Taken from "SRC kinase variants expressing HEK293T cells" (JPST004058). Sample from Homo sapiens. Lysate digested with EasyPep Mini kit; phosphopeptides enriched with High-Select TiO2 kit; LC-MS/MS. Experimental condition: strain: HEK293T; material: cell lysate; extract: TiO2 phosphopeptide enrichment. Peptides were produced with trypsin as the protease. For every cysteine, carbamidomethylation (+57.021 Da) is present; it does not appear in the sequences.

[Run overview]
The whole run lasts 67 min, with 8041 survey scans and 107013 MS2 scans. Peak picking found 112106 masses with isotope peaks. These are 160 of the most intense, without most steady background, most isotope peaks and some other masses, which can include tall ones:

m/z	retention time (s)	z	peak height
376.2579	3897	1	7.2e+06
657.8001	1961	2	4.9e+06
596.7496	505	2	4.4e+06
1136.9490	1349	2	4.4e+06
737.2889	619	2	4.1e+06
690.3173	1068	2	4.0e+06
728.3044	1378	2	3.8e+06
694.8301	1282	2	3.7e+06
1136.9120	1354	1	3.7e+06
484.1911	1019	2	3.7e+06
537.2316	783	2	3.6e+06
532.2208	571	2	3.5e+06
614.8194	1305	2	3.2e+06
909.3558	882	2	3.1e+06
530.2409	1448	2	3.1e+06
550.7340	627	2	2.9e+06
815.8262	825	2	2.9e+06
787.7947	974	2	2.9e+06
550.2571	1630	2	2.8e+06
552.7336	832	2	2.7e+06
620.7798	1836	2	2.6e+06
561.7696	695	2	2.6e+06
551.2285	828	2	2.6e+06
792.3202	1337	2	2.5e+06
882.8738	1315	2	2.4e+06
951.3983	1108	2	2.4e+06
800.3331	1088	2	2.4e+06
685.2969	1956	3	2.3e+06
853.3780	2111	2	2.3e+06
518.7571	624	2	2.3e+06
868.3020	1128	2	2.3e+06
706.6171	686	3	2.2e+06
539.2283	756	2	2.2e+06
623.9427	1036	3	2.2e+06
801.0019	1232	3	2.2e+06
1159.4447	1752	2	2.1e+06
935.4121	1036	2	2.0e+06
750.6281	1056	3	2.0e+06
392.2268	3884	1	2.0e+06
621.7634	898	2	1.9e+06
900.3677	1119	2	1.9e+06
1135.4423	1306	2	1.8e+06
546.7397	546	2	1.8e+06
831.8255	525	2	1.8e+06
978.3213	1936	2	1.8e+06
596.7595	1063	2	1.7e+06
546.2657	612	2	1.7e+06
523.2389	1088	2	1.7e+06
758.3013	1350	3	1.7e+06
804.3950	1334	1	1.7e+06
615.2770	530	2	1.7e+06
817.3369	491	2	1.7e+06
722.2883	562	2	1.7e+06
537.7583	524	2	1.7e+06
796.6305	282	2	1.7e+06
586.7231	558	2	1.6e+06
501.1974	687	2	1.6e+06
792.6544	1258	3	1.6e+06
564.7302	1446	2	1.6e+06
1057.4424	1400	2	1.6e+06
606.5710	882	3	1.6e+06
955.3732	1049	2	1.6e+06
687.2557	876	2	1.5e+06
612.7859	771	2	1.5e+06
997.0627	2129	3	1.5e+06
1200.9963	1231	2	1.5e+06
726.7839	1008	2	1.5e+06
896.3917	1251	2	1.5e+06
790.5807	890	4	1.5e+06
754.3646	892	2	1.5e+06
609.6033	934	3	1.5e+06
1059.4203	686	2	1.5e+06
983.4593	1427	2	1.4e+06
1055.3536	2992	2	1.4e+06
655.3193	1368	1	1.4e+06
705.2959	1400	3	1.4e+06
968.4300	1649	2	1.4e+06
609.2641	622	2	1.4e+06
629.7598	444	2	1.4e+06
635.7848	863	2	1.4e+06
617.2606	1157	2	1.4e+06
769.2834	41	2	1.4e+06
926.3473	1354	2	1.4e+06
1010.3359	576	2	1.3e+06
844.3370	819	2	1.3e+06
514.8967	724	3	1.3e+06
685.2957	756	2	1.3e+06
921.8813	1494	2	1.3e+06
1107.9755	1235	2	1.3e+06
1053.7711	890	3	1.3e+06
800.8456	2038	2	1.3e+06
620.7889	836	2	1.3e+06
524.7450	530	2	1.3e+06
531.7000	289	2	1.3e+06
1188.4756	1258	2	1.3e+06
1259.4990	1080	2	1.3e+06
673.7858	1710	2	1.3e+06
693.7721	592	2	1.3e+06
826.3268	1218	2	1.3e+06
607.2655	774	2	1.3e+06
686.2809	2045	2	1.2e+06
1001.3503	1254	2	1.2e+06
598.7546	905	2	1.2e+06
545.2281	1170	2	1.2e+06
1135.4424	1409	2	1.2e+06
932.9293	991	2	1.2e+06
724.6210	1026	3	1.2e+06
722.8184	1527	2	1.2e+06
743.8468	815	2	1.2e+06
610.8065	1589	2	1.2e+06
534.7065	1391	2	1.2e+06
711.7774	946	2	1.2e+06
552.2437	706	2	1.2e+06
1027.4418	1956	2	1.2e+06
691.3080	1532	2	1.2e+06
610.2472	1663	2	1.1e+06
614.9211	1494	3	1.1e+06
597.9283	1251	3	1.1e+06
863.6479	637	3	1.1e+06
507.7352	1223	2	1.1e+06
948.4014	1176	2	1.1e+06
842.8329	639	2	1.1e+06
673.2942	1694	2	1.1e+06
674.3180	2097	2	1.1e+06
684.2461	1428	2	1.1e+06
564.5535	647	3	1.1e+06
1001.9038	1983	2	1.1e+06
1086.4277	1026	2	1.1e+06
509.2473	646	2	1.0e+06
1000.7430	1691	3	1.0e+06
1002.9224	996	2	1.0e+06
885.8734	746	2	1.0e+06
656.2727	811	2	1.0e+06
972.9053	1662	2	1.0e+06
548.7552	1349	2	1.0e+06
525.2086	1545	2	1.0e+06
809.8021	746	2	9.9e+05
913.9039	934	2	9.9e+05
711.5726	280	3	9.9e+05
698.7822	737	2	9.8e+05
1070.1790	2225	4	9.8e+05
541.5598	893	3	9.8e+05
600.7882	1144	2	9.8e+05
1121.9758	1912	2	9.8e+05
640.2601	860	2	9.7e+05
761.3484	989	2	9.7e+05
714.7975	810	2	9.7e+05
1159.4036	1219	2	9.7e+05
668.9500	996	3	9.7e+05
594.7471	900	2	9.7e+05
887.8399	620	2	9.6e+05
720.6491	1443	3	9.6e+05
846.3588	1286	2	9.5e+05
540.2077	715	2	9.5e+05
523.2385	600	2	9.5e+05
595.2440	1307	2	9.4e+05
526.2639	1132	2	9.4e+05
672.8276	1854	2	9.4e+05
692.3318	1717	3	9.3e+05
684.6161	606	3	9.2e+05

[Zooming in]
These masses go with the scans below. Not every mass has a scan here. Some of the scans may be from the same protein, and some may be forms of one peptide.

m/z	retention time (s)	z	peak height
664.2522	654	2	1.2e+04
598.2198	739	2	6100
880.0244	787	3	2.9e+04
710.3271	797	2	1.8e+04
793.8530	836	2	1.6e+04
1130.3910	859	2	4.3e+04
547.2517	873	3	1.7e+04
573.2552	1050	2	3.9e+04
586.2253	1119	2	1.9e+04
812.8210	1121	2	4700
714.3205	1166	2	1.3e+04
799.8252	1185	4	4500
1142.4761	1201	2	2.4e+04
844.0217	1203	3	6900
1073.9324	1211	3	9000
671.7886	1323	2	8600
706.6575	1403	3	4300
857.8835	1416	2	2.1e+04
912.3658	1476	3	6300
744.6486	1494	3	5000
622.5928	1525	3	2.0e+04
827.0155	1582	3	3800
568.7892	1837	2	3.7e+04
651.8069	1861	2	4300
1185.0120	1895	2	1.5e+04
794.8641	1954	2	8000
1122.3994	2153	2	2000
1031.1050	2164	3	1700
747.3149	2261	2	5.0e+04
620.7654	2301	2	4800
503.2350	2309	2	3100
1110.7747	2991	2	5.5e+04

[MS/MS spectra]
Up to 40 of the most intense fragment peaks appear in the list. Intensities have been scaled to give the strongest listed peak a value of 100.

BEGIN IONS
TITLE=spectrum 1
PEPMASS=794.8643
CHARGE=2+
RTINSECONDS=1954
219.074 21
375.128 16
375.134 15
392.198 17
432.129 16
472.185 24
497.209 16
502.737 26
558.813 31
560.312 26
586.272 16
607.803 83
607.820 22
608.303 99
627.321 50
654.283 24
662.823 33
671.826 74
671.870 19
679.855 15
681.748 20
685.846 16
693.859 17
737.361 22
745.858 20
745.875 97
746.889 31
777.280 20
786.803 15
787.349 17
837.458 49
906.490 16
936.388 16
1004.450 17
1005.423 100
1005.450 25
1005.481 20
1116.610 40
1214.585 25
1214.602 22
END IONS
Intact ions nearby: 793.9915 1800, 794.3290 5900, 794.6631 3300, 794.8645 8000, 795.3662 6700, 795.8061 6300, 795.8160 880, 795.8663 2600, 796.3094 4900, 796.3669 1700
First choice: DMQPLS[Phospho]PISVHER
Certainty: very high, 99%
Next best: nothing close
Ion assignments: {"y5": 627.321, "y7": 837.458, "y8": 1004.450, "y8 2+": 502.737, "y10": 1214.585, "y10 2+": 607.803, "y11 2+": 671.826, "y12 2+": 737.361, "b3": 375.134, "b4": 472.185, "y8-H3PO4": 906.490, "y10-H3PO4": 1116.610, "y10-H3PO4 2+": 558.813, "y11-H2O 2+": 662.823, "b6-H3PO4": 654.283, "parent-H3PO4 2+": 745.875, "y10 2+ 13C": 608.303}

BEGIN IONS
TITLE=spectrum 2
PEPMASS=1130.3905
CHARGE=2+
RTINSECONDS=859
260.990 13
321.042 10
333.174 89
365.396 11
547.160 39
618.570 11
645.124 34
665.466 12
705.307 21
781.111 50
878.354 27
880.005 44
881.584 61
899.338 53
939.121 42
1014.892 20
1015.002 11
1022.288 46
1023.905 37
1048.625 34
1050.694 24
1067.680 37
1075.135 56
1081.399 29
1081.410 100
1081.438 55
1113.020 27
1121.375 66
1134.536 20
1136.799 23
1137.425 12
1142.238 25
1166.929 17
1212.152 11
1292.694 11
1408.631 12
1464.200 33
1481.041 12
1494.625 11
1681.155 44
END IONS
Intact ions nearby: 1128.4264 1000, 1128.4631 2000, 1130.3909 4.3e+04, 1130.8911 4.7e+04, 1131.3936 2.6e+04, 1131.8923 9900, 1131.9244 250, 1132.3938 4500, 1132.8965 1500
First choice: TGVTS[Phospho]TSDS[Phospho]EEEGDDQEGEK
Certainty: very low, 5%
Next best: T[Phospho]GVTSTSDS[Phospho]EEEGDDQEGEK [very low, 5%]; TGVTS[Phospho]TS[Phospho]DSEEEGDDQEGEK [very low, 5%]; TGVT[Phospho]STS[Phospho]DSEEEGDDQEGEK [very low, 5%]; none of these [moderate, 80%]
Ion assignments (best match): {"y3": 333.174, "y6": 705.307, "parent-H3PO4 2+": 1081.399, "parent-H2O 2+": 1121.375}

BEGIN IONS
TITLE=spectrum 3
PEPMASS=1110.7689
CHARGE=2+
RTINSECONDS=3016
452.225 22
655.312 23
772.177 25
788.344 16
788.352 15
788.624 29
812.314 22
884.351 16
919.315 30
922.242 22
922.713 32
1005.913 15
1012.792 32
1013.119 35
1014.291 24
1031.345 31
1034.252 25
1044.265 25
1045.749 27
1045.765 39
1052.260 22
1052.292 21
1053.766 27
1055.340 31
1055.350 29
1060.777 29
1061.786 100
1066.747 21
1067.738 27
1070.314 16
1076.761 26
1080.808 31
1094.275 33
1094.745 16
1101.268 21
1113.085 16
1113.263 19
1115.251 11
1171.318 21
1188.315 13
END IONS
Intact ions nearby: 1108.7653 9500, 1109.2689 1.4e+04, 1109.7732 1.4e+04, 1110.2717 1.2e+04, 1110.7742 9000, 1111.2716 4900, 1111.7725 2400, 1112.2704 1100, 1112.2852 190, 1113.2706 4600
First choice: no reliable match

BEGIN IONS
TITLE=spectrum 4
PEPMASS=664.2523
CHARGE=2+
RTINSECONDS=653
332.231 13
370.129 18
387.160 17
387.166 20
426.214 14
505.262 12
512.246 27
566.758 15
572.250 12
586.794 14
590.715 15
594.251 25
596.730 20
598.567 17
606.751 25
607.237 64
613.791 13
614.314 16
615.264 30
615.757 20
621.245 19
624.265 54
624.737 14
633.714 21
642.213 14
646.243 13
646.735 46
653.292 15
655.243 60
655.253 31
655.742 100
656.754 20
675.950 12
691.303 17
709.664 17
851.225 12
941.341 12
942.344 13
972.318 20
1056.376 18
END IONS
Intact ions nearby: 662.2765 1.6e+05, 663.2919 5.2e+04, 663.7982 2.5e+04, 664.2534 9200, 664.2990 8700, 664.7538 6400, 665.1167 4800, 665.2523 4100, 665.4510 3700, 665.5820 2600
First choice: DRDGY[Phospho]ESSYR
Certainty: moderate, 75%
Next best: DRDGYESSY[Phospho]R [very low, 10%]; none of these [very low, 15%]
Ion assignments (best match): {"y4": 512.246, "y7": 941.341, "y8": 1056.376, "b3": 387.160, "y5-NH3": 624.265, "b3-NH3": 370.129, "b8-H2O": 972.318, "parent-H3PO4 2+": 615.264, "parent-H2O 2+": 655.243, "parent-NH3 2+": 655.742, "y7 13C": 942.344}

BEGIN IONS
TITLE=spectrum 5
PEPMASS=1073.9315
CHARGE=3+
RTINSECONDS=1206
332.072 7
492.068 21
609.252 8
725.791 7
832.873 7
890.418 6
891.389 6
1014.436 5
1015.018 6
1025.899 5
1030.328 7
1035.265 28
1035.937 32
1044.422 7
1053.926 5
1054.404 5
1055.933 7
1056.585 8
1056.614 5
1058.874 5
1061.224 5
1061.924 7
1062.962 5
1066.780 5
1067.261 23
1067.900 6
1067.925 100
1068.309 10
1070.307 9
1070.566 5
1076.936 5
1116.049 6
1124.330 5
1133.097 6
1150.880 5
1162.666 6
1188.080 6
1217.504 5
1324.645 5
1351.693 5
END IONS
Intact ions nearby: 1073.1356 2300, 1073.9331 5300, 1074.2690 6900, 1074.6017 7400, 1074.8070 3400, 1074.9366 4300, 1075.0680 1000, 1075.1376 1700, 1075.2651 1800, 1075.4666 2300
First choice: unknown

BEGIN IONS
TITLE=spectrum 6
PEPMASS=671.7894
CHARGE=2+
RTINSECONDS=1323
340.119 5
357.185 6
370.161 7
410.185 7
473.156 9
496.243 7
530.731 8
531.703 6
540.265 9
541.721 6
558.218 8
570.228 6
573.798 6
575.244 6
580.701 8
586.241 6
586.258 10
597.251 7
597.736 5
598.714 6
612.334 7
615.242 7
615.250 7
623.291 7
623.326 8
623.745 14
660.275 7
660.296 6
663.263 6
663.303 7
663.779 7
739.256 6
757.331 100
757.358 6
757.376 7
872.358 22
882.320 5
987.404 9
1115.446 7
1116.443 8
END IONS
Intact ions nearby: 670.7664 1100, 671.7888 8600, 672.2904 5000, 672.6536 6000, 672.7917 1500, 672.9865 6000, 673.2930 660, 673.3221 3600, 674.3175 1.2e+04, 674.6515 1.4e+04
First choice: INENDPEY[Phospho]IR
Certainty: very high, 99%
Next best: nothing close
Ion assignments: {"y4": 660.275, "y5": 757.331, "y6": 872.358, "y8": 1115.446, "y8 2+": 558.218, "y9 2+": 615.242, "b5": 586.241, "y5-H2O 2+": 370.161, "parent-NH3 2+": 663.263, "y8 13C": 1116.443}

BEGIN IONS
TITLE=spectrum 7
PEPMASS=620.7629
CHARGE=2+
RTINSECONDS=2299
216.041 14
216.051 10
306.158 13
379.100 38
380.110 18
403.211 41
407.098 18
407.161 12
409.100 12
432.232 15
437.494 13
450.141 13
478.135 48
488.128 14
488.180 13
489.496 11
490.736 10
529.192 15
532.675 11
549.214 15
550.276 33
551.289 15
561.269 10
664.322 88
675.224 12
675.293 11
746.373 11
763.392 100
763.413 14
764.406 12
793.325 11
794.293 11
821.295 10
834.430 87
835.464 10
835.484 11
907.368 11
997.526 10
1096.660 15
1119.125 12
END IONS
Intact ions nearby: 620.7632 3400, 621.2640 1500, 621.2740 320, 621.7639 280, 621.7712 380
First choice: YY[Phospho]AVNFPMR
Certainty: low, 55%
Next best: Y[Phospho]YAVNFPMR [low, 45%]
Ion assignments (best match): {"y2": 306.158, "y3": 403.211, "y4": 550.276, "y5": 664.322, "y6": 763.392, "y7": 834.430, "b2": 407.098, "b3": 478.135, "y6-NH3": 746.373, "b6-NH3": 821.295, "a2": 379.100, "a3": 450.141, "imm Y(ph)": 216.041}

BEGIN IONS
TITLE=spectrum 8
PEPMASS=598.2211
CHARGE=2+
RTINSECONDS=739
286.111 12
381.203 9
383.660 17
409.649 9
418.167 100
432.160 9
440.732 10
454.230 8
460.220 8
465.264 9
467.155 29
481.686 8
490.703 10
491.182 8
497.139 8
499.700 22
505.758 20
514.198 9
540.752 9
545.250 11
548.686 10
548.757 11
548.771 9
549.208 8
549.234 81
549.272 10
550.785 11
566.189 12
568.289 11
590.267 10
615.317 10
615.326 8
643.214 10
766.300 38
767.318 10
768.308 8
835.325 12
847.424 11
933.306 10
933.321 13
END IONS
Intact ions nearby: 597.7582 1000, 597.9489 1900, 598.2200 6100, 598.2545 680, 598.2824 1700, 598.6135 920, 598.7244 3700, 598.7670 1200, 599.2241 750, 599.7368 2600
First choice: VYS[Phospho]PY[Phospho]NHR
Certainty: high, 85%
Next best: none of these [very low, 15%]
Ion assignments: {"y5": 766.300, "y5 2+": 383.660, "y6": 933.306, "y6 2+": 467.155, "y7 2+": 548.686, "y6-H3PO4": 835.325, "y6-H3PO4 2+": 418.167, "y7-H3PO4 2+": 499.700, "parent-H3PO4 2+": 549.234}

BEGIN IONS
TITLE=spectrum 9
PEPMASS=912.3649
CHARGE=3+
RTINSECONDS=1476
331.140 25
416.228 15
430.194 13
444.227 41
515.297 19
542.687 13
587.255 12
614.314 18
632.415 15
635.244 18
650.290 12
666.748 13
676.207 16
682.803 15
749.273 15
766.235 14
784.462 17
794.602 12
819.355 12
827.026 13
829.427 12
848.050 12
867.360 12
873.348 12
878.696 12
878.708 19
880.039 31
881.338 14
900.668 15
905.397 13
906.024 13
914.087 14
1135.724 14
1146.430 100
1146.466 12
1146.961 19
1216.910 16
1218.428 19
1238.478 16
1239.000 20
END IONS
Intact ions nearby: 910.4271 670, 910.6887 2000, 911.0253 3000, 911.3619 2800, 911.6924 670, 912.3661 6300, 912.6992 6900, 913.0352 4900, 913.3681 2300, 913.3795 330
First choice: none found

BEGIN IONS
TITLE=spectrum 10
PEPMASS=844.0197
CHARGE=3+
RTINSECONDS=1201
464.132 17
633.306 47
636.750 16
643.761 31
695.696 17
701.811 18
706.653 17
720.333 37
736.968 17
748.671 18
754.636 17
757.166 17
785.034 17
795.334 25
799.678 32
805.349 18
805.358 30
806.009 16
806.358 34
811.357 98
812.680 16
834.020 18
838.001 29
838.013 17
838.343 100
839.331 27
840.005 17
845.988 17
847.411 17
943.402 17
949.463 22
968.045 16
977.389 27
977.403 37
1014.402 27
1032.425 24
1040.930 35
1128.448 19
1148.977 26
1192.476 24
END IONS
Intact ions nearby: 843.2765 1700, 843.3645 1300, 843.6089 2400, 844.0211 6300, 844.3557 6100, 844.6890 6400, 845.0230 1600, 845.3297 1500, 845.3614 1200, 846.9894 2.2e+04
First choice: FSSQQAATKQS[Phospho]NASS[Phospho]DVEVEEK
Certainty: low, 40%
Next best: FSSQQAATKQSNAS[Phospho]S[Phospho]DVEVEEK [very low, 25%]; FSSQQAATKQS[Phospho]NAS[Phospho]SDVEVEEK [very low, 15%]; FSSQQAAT[Phospho]KQSNASS[Phospho]DVEVEEK [very low, 5%]; none of these [very low, 15%]
Ion assignments (best match): {"y5": 633.306, "y7": 847.411, "y8": 1014.402, "y11 2+": 643.761, "y18 2+": 1040.930, "b7": 720.333, "b9": 949.463, "b21 2+": 1192.476, "y14-H3PO4 2+": 806.358, "y18-NH3 2+": 1032.425, "parent-H3PO4 3+": 811.357, "parent-H2O 3+": 838.013, "parent-NH3 3+": 838.343}

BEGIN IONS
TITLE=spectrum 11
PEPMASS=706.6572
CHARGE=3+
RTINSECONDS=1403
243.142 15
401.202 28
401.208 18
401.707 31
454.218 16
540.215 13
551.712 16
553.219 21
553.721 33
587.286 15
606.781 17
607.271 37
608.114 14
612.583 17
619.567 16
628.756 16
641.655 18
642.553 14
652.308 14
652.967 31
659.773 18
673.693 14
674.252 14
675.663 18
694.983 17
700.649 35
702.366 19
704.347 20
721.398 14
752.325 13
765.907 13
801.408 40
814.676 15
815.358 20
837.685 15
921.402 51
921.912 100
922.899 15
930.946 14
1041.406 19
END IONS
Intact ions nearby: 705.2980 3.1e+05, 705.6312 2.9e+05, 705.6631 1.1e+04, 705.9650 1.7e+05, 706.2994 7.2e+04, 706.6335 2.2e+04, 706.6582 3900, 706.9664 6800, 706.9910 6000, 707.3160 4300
First choice: YLTNEREPY[Phospho]APGTEGNVK
Certainty: low, 55%
Next best: YLT[Phospho]NEREPYAPGTEGNVK [very low, 5%]; none of these [low, 40%]
Ion assignments (best match): {"y7": 704.347, "y8": 801.408, "y8 2+": 401.208, "y16 2+": 921.402, "parent-H2O 3+": 700.649}

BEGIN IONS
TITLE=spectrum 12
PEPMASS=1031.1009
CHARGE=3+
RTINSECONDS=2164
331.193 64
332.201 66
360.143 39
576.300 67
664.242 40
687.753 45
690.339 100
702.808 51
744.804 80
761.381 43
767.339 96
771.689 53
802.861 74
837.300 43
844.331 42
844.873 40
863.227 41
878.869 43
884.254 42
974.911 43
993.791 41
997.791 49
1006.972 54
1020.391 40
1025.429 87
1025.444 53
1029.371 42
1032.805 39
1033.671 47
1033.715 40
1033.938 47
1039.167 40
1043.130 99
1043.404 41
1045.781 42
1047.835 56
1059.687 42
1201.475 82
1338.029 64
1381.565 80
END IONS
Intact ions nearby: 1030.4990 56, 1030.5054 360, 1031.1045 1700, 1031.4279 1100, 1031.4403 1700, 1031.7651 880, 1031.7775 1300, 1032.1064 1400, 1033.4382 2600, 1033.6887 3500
First choice: DIKFDDS[Phospho]DTEQIAEEGDDNLANSASPSK
Certainty: moderate, 65%
Next best: DIKFDDSDT[Phospho]EQIAEEGDDNLANSASPSK [very low, 25%]
Ion assignments (best match): {"y3": 331.193, "y6": 576.300, "y7": 690.339, "y8": 761.381, "y14 2+": 702.808, "y15 2+": 767.339, "y16 2+": 802.861, "b11 2+": 687.753, "b14 2+": 844.331, "b21 2+": 1201.475, "b18-H2O 2+": 1043.404, "parent-NH3 3+": 1025.429}

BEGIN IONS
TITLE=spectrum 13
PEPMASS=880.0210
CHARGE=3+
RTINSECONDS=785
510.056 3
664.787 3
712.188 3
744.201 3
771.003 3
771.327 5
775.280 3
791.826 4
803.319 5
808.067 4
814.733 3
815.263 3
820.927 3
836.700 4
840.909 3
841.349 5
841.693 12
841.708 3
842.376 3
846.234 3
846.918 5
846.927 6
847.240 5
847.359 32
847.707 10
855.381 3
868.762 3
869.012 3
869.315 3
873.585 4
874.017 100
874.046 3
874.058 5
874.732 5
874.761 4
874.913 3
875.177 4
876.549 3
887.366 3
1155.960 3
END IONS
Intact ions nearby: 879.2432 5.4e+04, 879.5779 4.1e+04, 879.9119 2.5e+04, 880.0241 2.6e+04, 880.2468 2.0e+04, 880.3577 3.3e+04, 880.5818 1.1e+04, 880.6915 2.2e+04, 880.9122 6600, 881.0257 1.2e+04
First choice: ETS[Phospho]VSKEDTDHEEKAS[Phospho]NEDVTK
Certainty: very low, 10%
Next best: ETSVS[Phospho]KEDTDHEEKAS[Phospho]NEDVTK [very low, 10%]; ETS[Phospho]VS[Phospho]KEDTDHEEKASNEDVTK [very low, 5%]; ETS[Phospho]VSKEDTDHEEKASNEDVT[Phospho]K [very low, 5%]; none of these [moderate, 70%]
Ion assignments (best match): {"y20 3+": 803.319, "b7": 841.349, "b13-H2O 2+": 775.280, "parent-H3PO4 3+": 847.359, "parent-H2O 3+": 874.017}

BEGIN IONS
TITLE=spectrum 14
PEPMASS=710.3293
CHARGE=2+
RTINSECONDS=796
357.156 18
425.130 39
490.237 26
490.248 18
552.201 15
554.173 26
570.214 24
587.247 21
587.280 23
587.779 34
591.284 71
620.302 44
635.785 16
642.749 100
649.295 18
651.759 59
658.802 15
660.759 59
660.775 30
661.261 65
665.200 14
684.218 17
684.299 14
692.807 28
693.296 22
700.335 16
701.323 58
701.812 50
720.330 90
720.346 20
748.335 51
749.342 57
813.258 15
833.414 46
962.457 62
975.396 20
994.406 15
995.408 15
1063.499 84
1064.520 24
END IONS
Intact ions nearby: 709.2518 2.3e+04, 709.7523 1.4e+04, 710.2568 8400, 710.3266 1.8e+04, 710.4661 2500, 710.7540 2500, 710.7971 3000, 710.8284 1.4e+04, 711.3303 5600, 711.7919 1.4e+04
First choice: NNQTELETSNNR
Certainty: very high, 99%
Next best: nothing close
Ion assignments: {"y4": 490.237, "y5": 591.284, "y6": 720.330, "y7": 833.414, "y8": 962.457, "y9": 1063.499, "b3": 357.156, "b5": 587.247, "b6": 700.335, "y10-H2O 2+": 587.280, "y10-NH3 2+": 587.779, "b5-NH3": 570.214, "parent-H2O 2+": 701.323, "parent-NH3 2+": 701.812}

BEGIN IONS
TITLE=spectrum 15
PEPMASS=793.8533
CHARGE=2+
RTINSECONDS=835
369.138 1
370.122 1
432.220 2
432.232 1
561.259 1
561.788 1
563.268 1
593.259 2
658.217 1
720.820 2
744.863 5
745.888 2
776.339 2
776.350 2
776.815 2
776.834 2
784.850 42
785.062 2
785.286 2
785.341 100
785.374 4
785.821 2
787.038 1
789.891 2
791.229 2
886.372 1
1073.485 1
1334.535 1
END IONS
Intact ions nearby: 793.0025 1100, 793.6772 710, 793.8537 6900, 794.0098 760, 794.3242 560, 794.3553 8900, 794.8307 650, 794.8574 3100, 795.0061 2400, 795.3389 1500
First choice: QQEQLRY[Phospho]EQER
Certainty: high, 90%
Next best: nothing close
Ion assignments: {"y3": 432.220, "y4": 561.259, "y7": 1073.485, "y10-H2O 2+": 720.820, "b3-NH3": 369.138, "parent-H3PO4 2+": 744.863, "parent-H2O 2+": 784.850, "parent-NH3 2+": 785.341}

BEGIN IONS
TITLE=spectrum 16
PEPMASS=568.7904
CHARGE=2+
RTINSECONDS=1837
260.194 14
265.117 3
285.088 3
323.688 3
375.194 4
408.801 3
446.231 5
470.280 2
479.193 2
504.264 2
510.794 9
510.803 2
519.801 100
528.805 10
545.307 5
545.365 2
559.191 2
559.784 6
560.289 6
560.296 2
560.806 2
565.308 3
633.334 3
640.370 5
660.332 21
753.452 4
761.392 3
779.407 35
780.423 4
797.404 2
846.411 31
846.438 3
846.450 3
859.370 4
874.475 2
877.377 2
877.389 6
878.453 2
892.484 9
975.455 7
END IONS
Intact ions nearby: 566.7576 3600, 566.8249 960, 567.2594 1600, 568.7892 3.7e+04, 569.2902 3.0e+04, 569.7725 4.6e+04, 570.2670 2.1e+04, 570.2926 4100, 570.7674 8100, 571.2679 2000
First choice: ERLPS[Phospho]VDLK
Certainty: very high, 99%
Next best: nothing close
Ion assignments: {"y2": 260.194, "y8 2+": 504.264, "b7": 877.377, "y6-H3PO4": 640.370, "y7-H3PO4": 753.452, "b5-H3PO4": 565.308, "b7-H3PO4": 779.407, "b7-H2O": 859.370, "b8-H3PO4": 892.484, "parent-H3PO4 2+": 519.801, "parent-H2O 2+": 559.784, "parent-H2O 2+ 13C": 560.289}
Probably mixed in: YEWDVAEAR (2+), giving b3 479.193, y5 545.307, y6 660.332, y7 846.411, y8 975.455

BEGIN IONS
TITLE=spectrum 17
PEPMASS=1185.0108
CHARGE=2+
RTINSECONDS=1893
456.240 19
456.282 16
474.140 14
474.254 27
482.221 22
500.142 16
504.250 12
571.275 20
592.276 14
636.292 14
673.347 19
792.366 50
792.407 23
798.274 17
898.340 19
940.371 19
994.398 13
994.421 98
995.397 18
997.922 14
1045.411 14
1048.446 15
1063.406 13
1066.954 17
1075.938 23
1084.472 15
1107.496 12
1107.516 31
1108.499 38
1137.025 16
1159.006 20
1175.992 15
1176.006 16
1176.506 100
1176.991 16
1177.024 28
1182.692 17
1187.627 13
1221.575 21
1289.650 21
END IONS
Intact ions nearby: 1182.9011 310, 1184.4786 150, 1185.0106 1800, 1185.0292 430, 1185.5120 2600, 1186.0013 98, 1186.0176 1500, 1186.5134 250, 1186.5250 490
First choice: TTATVDTYES[Phospho]LLSDSNSNQSR
Certainty: low, 60%
Next best: TTATVDTY[Phospho]ESLLSDSNSNQSR [very low, 20%]; TTATVDT[Phospho]YESLLSDSNSNQSR [very low, 5%]; none of these [very low, 15%]
Ion assignments (best match): {"y4": 504.250, "y7": 792.366, "y9": 994.421, "y10": 1107.496, "y17 2+": 997.922, "y18 2+": 1048.446, "b5": 474.254, "b5-H2O": 456.240, "b6-H2O": 571.275, "parent-H2O 2+": 1176.006, "parent-NH3 2+": 1176.506}

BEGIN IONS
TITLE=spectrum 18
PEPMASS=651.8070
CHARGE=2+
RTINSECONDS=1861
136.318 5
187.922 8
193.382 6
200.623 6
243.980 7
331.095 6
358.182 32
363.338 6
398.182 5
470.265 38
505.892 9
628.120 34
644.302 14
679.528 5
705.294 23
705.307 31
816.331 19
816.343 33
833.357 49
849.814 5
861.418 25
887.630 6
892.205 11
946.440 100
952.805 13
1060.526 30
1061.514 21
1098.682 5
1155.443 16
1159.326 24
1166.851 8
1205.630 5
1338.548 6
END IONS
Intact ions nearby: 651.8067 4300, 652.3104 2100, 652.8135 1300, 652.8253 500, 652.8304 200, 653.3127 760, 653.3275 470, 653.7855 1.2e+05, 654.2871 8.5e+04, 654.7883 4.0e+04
First choice: NEIIQSY[Phospho]LSR
Certainty: high, 85%
Next best: none of these [very low, 15%]
Ion assignments: {"y5": 705.294, "y6": 833.357, "y7": 946.440, "b4": 470.265, "y6-NH3": 816.331}

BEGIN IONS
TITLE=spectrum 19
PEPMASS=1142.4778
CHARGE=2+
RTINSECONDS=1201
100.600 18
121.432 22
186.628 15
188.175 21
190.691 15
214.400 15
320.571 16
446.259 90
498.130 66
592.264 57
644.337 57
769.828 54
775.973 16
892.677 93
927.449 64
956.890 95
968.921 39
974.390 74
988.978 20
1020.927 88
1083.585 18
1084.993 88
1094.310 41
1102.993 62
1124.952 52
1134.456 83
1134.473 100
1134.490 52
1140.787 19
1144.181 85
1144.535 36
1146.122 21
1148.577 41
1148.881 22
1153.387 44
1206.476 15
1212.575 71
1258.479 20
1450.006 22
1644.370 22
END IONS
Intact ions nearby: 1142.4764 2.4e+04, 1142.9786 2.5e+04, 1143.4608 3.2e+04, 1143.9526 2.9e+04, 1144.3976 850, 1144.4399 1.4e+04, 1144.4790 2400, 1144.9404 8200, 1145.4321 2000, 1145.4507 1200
First choice: MLENTDNSS[Phospho]PSTEHSQGLEK
Certainty: low, 50%
Next best: none of these [low, 50%]
Ion assignments: {"y4": 446.259, "y8": 927.449, "y11": 1212.575, "y6-NH3": 644.337, "b9-H3PO4": 974.390}

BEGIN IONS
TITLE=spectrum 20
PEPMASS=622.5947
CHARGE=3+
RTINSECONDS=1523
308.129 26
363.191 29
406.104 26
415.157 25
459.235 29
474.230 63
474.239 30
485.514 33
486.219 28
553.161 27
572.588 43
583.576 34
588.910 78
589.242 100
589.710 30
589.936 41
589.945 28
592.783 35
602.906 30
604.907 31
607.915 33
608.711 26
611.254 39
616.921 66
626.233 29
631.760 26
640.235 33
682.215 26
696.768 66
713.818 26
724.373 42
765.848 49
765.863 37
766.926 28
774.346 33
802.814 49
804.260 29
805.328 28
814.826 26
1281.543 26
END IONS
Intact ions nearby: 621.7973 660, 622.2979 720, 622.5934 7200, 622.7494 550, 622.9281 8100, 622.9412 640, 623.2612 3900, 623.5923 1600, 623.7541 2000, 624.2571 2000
First choice: T[Phospho]HSFENVSCHLPDSR
Certainty: high, 95%
Next best: nothing close
Ion assignments: {"y4": 474.230, "y6": 724.373, "y8 2+": 486.219, "y10 2+": 592.783, "y13 2+": 774.346, "b5": 682.215, "b10 2+": 640.235, "b11 2+": 696.768, "b13 2+": 802.814, "y13-NH3 2+": 765.848, "parent-H3PO4 3+": 589.936, "parent-NH3 3+": 616.921}

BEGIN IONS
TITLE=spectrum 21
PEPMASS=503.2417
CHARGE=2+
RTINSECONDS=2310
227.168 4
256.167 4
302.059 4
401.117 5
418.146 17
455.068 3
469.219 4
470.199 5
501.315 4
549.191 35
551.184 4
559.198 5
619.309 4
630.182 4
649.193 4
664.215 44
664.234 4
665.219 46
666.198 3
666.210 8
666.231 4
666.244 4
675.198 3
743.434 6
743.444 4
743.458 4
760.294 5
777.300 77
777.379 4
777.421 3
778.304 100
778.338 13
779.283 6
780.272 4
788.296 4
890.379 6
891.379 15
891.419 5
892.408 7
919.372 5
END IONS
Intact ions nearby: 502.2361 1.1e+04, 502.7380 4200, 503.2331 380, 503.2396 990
First choice: LLLDMY[Phospho]R picked at isotope +2
Certainty: low, 50%
Next best: IILDMY[Phospho]R picked at isotope +2 [low, 50%]
Ion assignments (best match): {"y2": 418.146, "y3": 549.191, "y4": 664.215, "y5": 777.300, "y6": 890.379, "y2-NH3": 401.117, "y4 13C": 665.219, "y5 13C": 778.304, "y6 13C": 891.379}

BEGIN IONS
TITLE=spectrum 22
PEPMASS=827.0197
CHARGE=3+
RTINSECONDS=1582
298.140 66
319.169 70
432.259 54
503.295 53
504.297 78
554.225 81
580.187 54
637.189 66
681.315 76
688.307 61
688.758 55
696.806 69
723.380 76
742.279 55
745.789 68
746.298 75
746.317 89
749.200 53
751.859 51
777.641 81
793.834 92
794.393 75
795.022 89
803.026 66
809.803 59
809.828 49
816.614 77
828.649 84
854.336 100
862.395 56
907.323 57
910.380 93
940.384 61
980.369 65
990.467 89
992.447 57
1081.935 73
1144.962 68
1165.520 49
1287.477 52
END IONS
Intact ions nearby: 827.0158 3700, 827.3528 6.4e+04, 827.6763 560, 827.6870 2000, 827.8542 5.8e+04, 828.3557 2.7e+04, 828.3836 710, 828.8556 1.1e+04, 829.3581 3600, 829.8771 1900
First choice: SRSESDLSQPES[Phospho]DEEGYALSGR
Certainty: high, 85%
Next best: none of these [very low, 15%]
Ion assignments: {"y4": 432.259, "y5": 503.295, "y7": 723.380, "b8": 862.395, "y11-H3PO4": 1165.520, "b17-NH3 2+": 980.369}

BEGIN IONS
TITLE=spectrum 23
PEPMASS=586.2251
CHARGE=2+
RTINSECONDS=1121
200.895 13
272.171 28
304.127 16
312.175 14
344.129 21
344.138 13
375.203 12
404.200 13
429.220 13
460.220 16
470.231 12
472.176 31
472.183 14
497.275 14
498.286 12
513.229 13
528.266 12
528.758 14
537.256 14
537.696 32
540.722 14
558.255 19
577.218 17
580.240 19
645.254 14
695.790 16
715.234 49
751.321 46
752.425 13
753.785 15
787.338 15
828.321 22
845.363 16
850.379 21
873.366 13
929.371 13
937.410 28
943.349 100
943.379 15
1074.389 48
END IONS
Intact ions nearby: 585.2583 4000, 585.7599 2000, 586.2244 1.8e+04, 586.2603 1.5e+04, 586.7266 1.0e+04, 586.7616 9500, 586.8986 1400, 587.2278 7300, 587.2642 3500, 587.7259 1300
First choice: PMDIY[Phospho]CHR
Certainty: very high, 99%
Next best: nothing close
Ion assignments: {"y2": 312.175, "y4": 715.234, "y5": 828.321, "y6": 943.349, "y6 2+": 472.176, "y7": 1074.389, "y7 2+": 537.696, "b3": 344.129, "parent-H2O 2+": 577.218}

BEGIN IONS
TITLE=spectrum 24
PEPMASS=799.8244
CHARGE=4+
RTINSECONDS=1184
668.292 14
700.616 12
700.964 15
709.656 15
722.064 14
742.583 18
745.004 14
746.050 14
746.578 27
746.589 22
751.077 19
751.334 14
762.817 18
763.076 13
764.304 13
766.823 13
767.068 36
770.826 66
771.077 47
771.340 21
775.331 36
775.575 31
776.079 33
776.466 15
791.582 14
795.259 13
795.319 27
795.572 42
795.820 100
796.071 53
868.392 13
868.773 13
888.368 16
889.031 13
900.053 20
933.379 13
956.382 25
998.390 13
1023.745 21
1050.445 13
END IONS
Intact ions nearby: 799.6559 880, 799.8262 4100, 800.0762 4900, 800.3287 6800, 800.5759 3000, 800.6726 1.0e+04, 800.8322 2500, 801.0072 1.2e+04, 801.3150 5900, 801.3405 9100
First choice: QSNAS[Phospho]SDVEVEEKETSVSKEDT[Phospho]DHEEK
Certainty: very low, 10%
Next best: QS[Phospho]NASSDVEVEEKETSVSKEDT[Phospho]DHEEK [very low, 5%]; QSNAS[Phospho]SDVEVEEKETSVS[Phospho]KEDTDHEEK [very low, 5%]; QS[Phospho]NASSDVEVEEKETSVS[Phospho]KEDTDHEEK [very low, 5%]; none of these [moderate, 75%]
Ion assignments (best match): {"y17 2+": 1050.445, "y17 3+": 700.616, "y24 3+": 956.382, "y25 4+": 746.050, "b8-H3PO4": 771.340, "parent-H3PO4 4+": 775.331, "parent-H2O 4+": 795.319, "parent-NH3 4+": 795.572, "parent-H3PO4 4+ 13C": 775.575, "parent-NH3 4+ 13C": 795.820, "parent-NH3 4+ 13C2": 796.071}

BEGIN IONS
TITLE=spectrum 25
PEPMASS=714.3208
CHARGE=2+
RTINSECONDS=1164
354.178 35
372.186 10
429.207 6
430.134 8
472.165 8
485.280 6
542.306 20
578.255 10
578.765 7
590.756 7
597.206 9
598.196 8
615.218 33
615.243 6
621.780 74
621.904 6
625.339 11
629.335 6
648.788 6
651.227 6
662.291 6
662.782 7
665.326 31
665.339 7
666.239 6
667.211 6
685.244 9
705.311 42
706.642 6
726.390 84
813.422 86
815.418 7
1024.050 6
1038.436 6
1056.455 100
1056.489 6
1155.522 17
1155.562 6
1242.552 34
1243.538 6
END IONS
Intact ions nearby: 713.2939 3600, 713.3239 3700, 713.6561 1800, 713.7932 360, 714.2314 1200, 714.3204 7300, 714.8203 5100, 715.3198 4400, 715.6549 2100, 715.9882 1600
First choice: NASVY[Phospho]SPSGPVNR
Certainty: very high, 99%
Next best: nothing close
Ion assignments: {"y4": 485.280, "y5": 542.306, "y6": 629.335, "y7": 726.390, "y8": 813.422, "y9": 1056.455, "y10": 1155.522, "y11": 1242.552, "y11 2+": 621.780, "b4": 372.186, "b5": 615.218, "y9-H2O": 1038.436, "y12-NH3 2+": 648.788, "b4-H2O": 354.178, "b5-H2O": 597.206, "b5-NH3": 598.196, "parent-H3PO4 2+": 665.326, "parent-H2O 2+": 705.311, "int(SVY[Phospho])": 430.134}

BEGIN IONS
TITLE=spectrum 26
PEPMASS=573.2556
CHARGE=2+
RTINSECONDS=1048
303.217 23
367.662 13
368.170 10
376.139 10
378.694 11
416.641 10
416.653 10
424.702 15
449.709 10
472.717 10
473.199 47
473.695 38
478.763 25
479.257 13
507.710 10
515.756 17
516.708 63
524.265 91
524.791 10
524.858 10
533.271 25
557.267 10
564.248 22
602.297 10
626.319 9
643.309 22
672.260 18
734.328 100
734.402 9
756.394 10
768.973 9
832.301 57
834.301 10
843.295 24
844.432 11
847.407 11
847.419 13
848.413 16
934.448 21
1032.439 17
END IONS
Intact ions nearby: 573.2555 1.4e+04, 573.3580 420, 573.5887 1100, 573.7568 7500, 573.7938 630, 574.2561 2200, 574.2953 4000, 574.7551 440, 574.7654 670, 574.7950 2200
First choice: ISICSS[Phospho]DKR
Certainty: moderate, 75%
Next best: ISICS[Phospho]SDKR [very low, 25%]
Ion assignments (best match): {"y2": 303.217, "y5": 672.260, "y6": 832.301, "y6 2+": 416.653, "y7 2+": 473.199, "y8 2+": 516.708, "b7": 843.295, "y6-H3PO4": 734.328, "y6-H3PO4 2+": 367.662, "y7-H3PO4": 847.407, "y8-H3PO4": 934.448, "y8-H2O 2+": 507.710, "parent-H3PO4 2+": 524.265, "parent-H2O 2+": 564.248}

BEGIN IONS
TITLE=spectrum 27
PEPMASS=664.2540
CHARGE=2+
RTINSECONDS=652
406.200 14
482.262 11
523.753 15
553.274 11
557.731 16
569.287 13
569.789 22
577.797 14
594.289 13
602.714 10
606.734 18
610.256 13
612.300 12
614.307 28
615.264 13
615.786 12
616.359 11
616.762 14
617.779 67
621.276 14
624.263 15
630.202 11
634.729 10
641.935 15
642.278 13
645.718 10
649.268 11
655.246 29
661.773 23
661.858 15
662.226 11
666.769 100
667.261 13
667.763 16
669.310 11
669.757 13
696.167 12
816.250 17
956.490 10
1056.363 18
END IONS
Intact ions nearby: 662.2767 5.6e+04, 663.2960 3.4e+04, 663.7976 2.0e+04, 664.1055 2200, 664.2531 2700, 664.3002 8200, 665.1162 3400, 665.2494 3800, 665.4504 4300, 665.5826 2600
First choice: DRDGY[Phospho]ESSYR
Certainty: high, 85%
Next best: none of these [very low, 15%]
Ion assignments: {"y8": 1056.363, "y9 2+": 606.734, "b6": 816.250, "y5-NH3": 624.263, "parent-H3PO4 2+": 615.264, "parent-H2O 2+": 655.246}

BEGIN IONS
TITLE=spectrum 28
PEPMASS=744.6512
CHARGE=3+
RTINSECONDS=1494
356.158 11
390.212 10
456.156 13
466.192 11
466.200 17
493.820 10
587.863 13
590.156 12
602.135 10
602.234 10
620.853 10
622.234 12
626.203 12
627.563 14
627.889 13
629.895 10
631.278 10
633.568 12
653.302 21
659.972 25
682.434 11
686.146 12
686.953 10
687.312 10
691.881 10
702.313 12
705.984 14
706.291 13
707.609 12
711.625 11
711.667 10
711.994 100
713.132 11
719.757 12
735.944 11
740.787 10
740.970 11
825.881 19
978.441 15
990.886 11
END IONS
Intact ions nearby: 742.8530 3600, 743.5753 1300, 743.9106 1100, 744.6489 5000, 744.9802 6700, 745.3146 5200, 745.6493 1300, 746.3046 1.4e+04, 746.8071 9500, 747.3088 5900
First choice: SS[Phospho]PETPPQESTCVDDIHPR
Certainty: very low, 25%
Next best: SSPET[Phospho]PPQESTCVDDIHPR [very low, 20%]; S[Phospho]SPETPPQESTCVDDIHPR [very low, 15%]; RIHMEERPY[Phospho]KCEECSK [very low, 5%]; none of these [very low, 35%]
Ion assignments (best match): {"y14 2+": 825.881, "y17 3+": 659.972, "parent-H3PO4 3+": 711.994}

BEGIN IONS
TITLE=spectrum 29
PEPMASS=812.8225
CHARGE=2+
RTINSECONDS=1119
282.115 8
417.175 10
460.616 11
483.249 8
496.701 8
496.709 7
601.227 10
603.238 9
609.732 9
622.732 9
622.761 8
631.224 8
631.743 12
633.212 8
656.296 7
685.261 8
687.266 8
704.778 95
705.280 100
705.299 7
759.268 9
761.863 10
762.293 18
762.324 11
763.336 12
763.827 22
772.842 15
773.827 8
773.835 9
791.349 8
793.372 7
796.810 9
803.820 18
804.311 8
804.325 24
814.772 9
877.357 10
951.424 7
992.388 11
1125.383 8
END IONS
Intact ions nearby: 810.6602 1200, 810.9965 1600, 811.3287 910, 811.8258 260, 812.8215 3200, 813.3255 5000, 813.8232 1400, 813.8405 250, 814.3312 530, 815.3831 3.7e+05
First choice: TDFGPDDDTY[Phospho]RSR
Certainty: high, 85%
Next best: none of these [very low, 15%]
Ion assignments: {"y5": 762.324, "y6": 877.357, "y7": 992.388, "y7 2+": 496.701, "y11 2+": 704.778, "y12 2+": 762.293, "y10-NH3 2+": 622.732, "parent-H3PO4 2+": 763.827, "parent-H2O 2+": 803.820, "parent-NH3 2+": 804.311, "int(DFGP)": 417.175, "y11 2+ 13C": 705.280, "parent-H2O 2+ 13C": 804.325}

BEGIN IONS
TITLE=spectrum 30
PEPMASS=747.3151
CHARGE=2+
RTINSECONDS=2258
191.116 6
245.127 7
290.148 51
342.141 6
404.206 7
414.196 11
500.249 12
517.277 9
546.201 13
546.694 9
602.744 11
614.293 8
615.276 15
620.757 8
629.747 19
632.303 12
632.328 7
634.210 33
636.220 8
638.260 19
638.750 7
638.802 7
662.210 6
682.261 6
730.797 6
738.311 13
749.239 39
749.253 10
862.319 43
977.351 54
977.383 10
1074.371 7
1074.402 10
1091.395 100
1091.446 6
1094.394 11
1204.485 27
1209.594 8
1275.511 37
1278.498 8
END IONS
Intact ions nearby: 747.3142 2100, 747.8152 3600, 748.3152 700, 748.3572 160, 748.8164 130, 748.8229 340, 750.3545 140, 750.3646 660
First choice: AFALNDLDDY[Phospho]EK
Certainty: very high, 99%
Next best: nothing close
Ion assignments: {"y4": 634.210, "y5": 749.239, "y6": 862.319, "y7": 977.351, "y8": 1091.395, "y8 2+": 546.201, "y9": 1204.485, "y9 2+": 602.744, "y10": 1275.511, "y10 2+": 638.260, "b3": 290.148, "b5": 517.277, "b6": 632.303, "y8-NH3": 1074.371, "y10-NH3 2+": 629.747, "b5-NH3": 500.249, "b6-H2O": 614.293, "b6-NH3": 615.276, "a2": 191.116, "parent-H2O 2+": 738.311, "int(ALND)": 414.196}

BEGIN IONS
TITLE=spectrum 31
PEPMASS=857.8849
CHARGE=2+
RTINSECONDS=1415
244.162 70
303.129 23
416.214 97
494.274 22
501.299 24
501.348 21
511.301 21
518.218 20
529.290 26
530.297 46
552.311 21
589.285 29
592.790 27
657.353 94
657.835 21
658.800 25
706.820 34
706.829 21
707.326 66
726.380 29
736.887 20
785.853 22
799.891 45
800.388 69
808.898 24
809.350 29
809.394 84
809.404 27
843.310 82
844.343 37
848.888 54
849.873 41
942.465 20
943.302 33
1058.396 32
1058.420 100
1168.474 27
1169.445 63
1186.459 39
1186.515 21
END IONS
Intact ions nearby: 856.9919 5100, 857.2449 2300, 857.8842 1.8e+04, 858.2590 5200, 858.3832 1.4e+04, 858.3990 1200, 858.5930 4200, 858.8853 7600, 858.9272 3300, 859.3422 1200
First choice: SGSALLQSQS[Phospho]STEDPK
Certainty: low, 45%
Next best: SGSALLQSQSS[Phospho]TEDPK [low, 45%]; SGSALLQSQSST[Phospho]EDPK [very low, 10%]
Ion assignments (best match): {"y2": 244.162, "y5": 589.285, "y7": 843.310, "y9": 1058.396, "y10": 1186.459, "y12 2+": 706.820, "y14 2+": 785.853, "b4": 303.129, "b5": 416.214, "b6": 529.290, "b7": 657.353, "y10-H2O": 1168.474, "y10-NH3": 1169.445, "y12-H3PO4 2+": 657.835, "b8-H2O": 726.380, "a6": 501.299, "parent-H3PO4 2+": 808.898, "parent-H2O 2+": 848.888, "parent-H3PO4 2+ 13C": 809.404}

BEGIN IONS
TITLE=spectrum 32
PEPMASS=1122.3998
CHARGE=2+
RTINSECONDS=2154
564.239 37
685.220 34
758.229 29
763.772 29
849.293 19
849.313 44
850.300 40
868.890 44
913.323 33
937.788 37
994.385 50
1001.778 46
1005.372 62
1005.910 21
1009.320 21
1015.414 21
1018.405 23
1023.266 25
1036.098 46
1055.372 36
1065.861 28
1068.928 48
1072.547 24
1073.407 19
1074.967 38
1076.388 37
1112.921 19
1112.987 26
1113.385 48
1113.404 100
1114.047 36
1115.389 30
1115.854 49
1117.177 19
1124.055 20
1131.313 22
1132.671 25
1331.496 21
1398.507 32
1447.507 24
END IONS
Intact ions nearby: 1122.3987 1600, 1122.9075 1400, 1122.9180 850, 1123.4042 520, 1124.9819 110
First choice: SM[Oxidation]GYDDLDYGMMSDY[Phospho]GTAR
Certainty: low, 55%
Next best: SM[Oxidation]GYDDLDYGMMS[Phospho]DYGTAR [very low, 25%]; SM[Oxidation]GYDDLDYGMMSDYGT[Phospho]AR [very low, 10%]
Ion assignments (best match): {"y7": 849.313, "y11": 1331.496, "y17 2+": 1005.372, "b6": 685.220, "b8": 913.323, "b9": 1076.388, "b10-H2O": 1115.389, "parent-H3PO4 2+": 1073.407, "parent-H2O 2+": 1113.404}

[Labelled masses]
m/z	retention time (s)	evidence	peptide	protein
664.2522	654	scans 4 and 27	DRDGY[Phospho]ESSYR	TOPORS
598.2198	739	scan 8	VYS[Phospho]PY[Phospho]NHR	TOPORS
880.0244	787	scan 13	ETS[Phospho]VSKEDTDHEEKAS[Phospho]NEDVTK (only a guess)	PSIP1, if the peptide is right
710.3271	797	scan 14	NNQTELETSNNR	ZBTB11
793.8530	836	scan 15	QQEQLRY[Phospho]EQER	SAFB2
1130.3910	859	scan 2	TGVTS[Phospho]TSDS[Phospho]EEEGDDQEGEK (only a guess)	PSIP1, if the peptide is right
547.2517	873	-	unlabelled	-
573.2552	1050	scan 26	ISICSS[Phospho]DKR (site uncertain)	HDAC1
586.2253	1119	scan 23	PMDIY[Phospho]CHR	INPP5F
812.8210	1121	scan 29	TDFGPDDDTY[Phospho]RSR	ZBTB11
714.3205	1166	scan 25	NASVY[Phospho]SPSGPVNR	TOPORS
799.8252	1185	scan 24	QSNAS[Phospho]SDVEVEEKETSVSKEDT[Phospho]DHEEK (only a guess)	PSIP1, if the peptide is right
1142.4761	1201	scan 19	MLENTDNSS[Phospho]PSTEHSQGLEK (uncertain)	ZC3HAV1L, if the peptide is right
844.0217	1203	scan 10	FSSQQAATKQS[Phospho]NASS[Phospho]DVEVEEK (only a guess)	PSIP1, if the peptide is right
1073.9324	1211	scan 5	unlabelled	-
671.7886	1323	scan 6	INENDPEY[Phospho]IR	ADD3
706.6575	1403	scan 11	YLTNEREPY[Phospho]APGTEGNVK (uncertain)	ZBTB11, if the peptide is right
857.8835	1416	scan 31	SGSALLQSQS[Phospho]STEDPK (site uncertain)	RNF20
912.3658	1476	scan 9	unlabelled	-
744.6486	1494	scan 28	SS[Phospho]PETPPQESTCVDDIHPR (only a guess)	INPP5F, if the peptide is right
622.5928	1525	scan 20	T[Phospho]HSFENVSCHLPDSR	DENND4C
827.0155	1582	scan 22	SRSESDLSQPES[Phospho]DEEGYALSGR	HERC1
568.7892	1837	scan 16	ERLPS[Phospho]VDLK	SLC20A1
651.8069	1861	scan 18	NEIIQSY[Phospho]LSR	MED26
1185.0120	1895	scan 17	TTATVDTYES[Phospho]LLSDSNSNQSR (site uncertain)	DENND4C
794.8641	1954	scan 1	DMQPLS[Phospho]PISVHER	RBL1
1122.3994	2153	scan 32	SM[Oxidation]GYDDLDYGMMSDY[Phospho]GTAR (site uncertain)	CTNND1
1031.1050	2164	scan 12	DIKFDDS[Phospho]DTEQIAEEGDDNLANSASPSK (site uncertain)	PIKFYVE
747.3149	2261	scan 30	AFALNDLDDY[Phospho]EK	TTLL12
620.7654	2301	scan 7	YY[Phospho]AVNFPMR (site uncertain)	HDAC2
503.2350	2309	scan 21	LLLDMY[Phospho]R picked at isotope +2 (I or L uncertain)	RNF20 (or a close relative)
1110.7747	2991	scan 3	unlabelled	-

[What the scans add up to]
- Scans 8, 25 and 27: 3 peptides of E3 ubiquitin-protein ligase Topors (TOPORS, Q9NS56). These scans cover residues 189-201, 583-590 and 712-721 of its 1045 residues. Scan 4 may belong here too.
- Scans 14 and 29: 2 peptides of Zinc finger and BTB domain-containing protein 11 (ZBTB11, O95625). These scans cover residues 418-429 and 494-506 of its 1053 residues. Scan 11 may belong here too.
- Scans 17 and 20: 2 peptides of DENN domain-containing protein 4C (DENND4C, Q5VZ89). These scans cover residues 1097-1111 and 1149-1169 of its 1909 residues.
- Scans 21 and 31: 2 peptides of E3 ubiquitin-protein ligase BRE1A (RNF20, Q5VTR2). These scans cover residues 515-530 and 645-651 of its 975 residues. 1 of the peptides could also come from a close relative.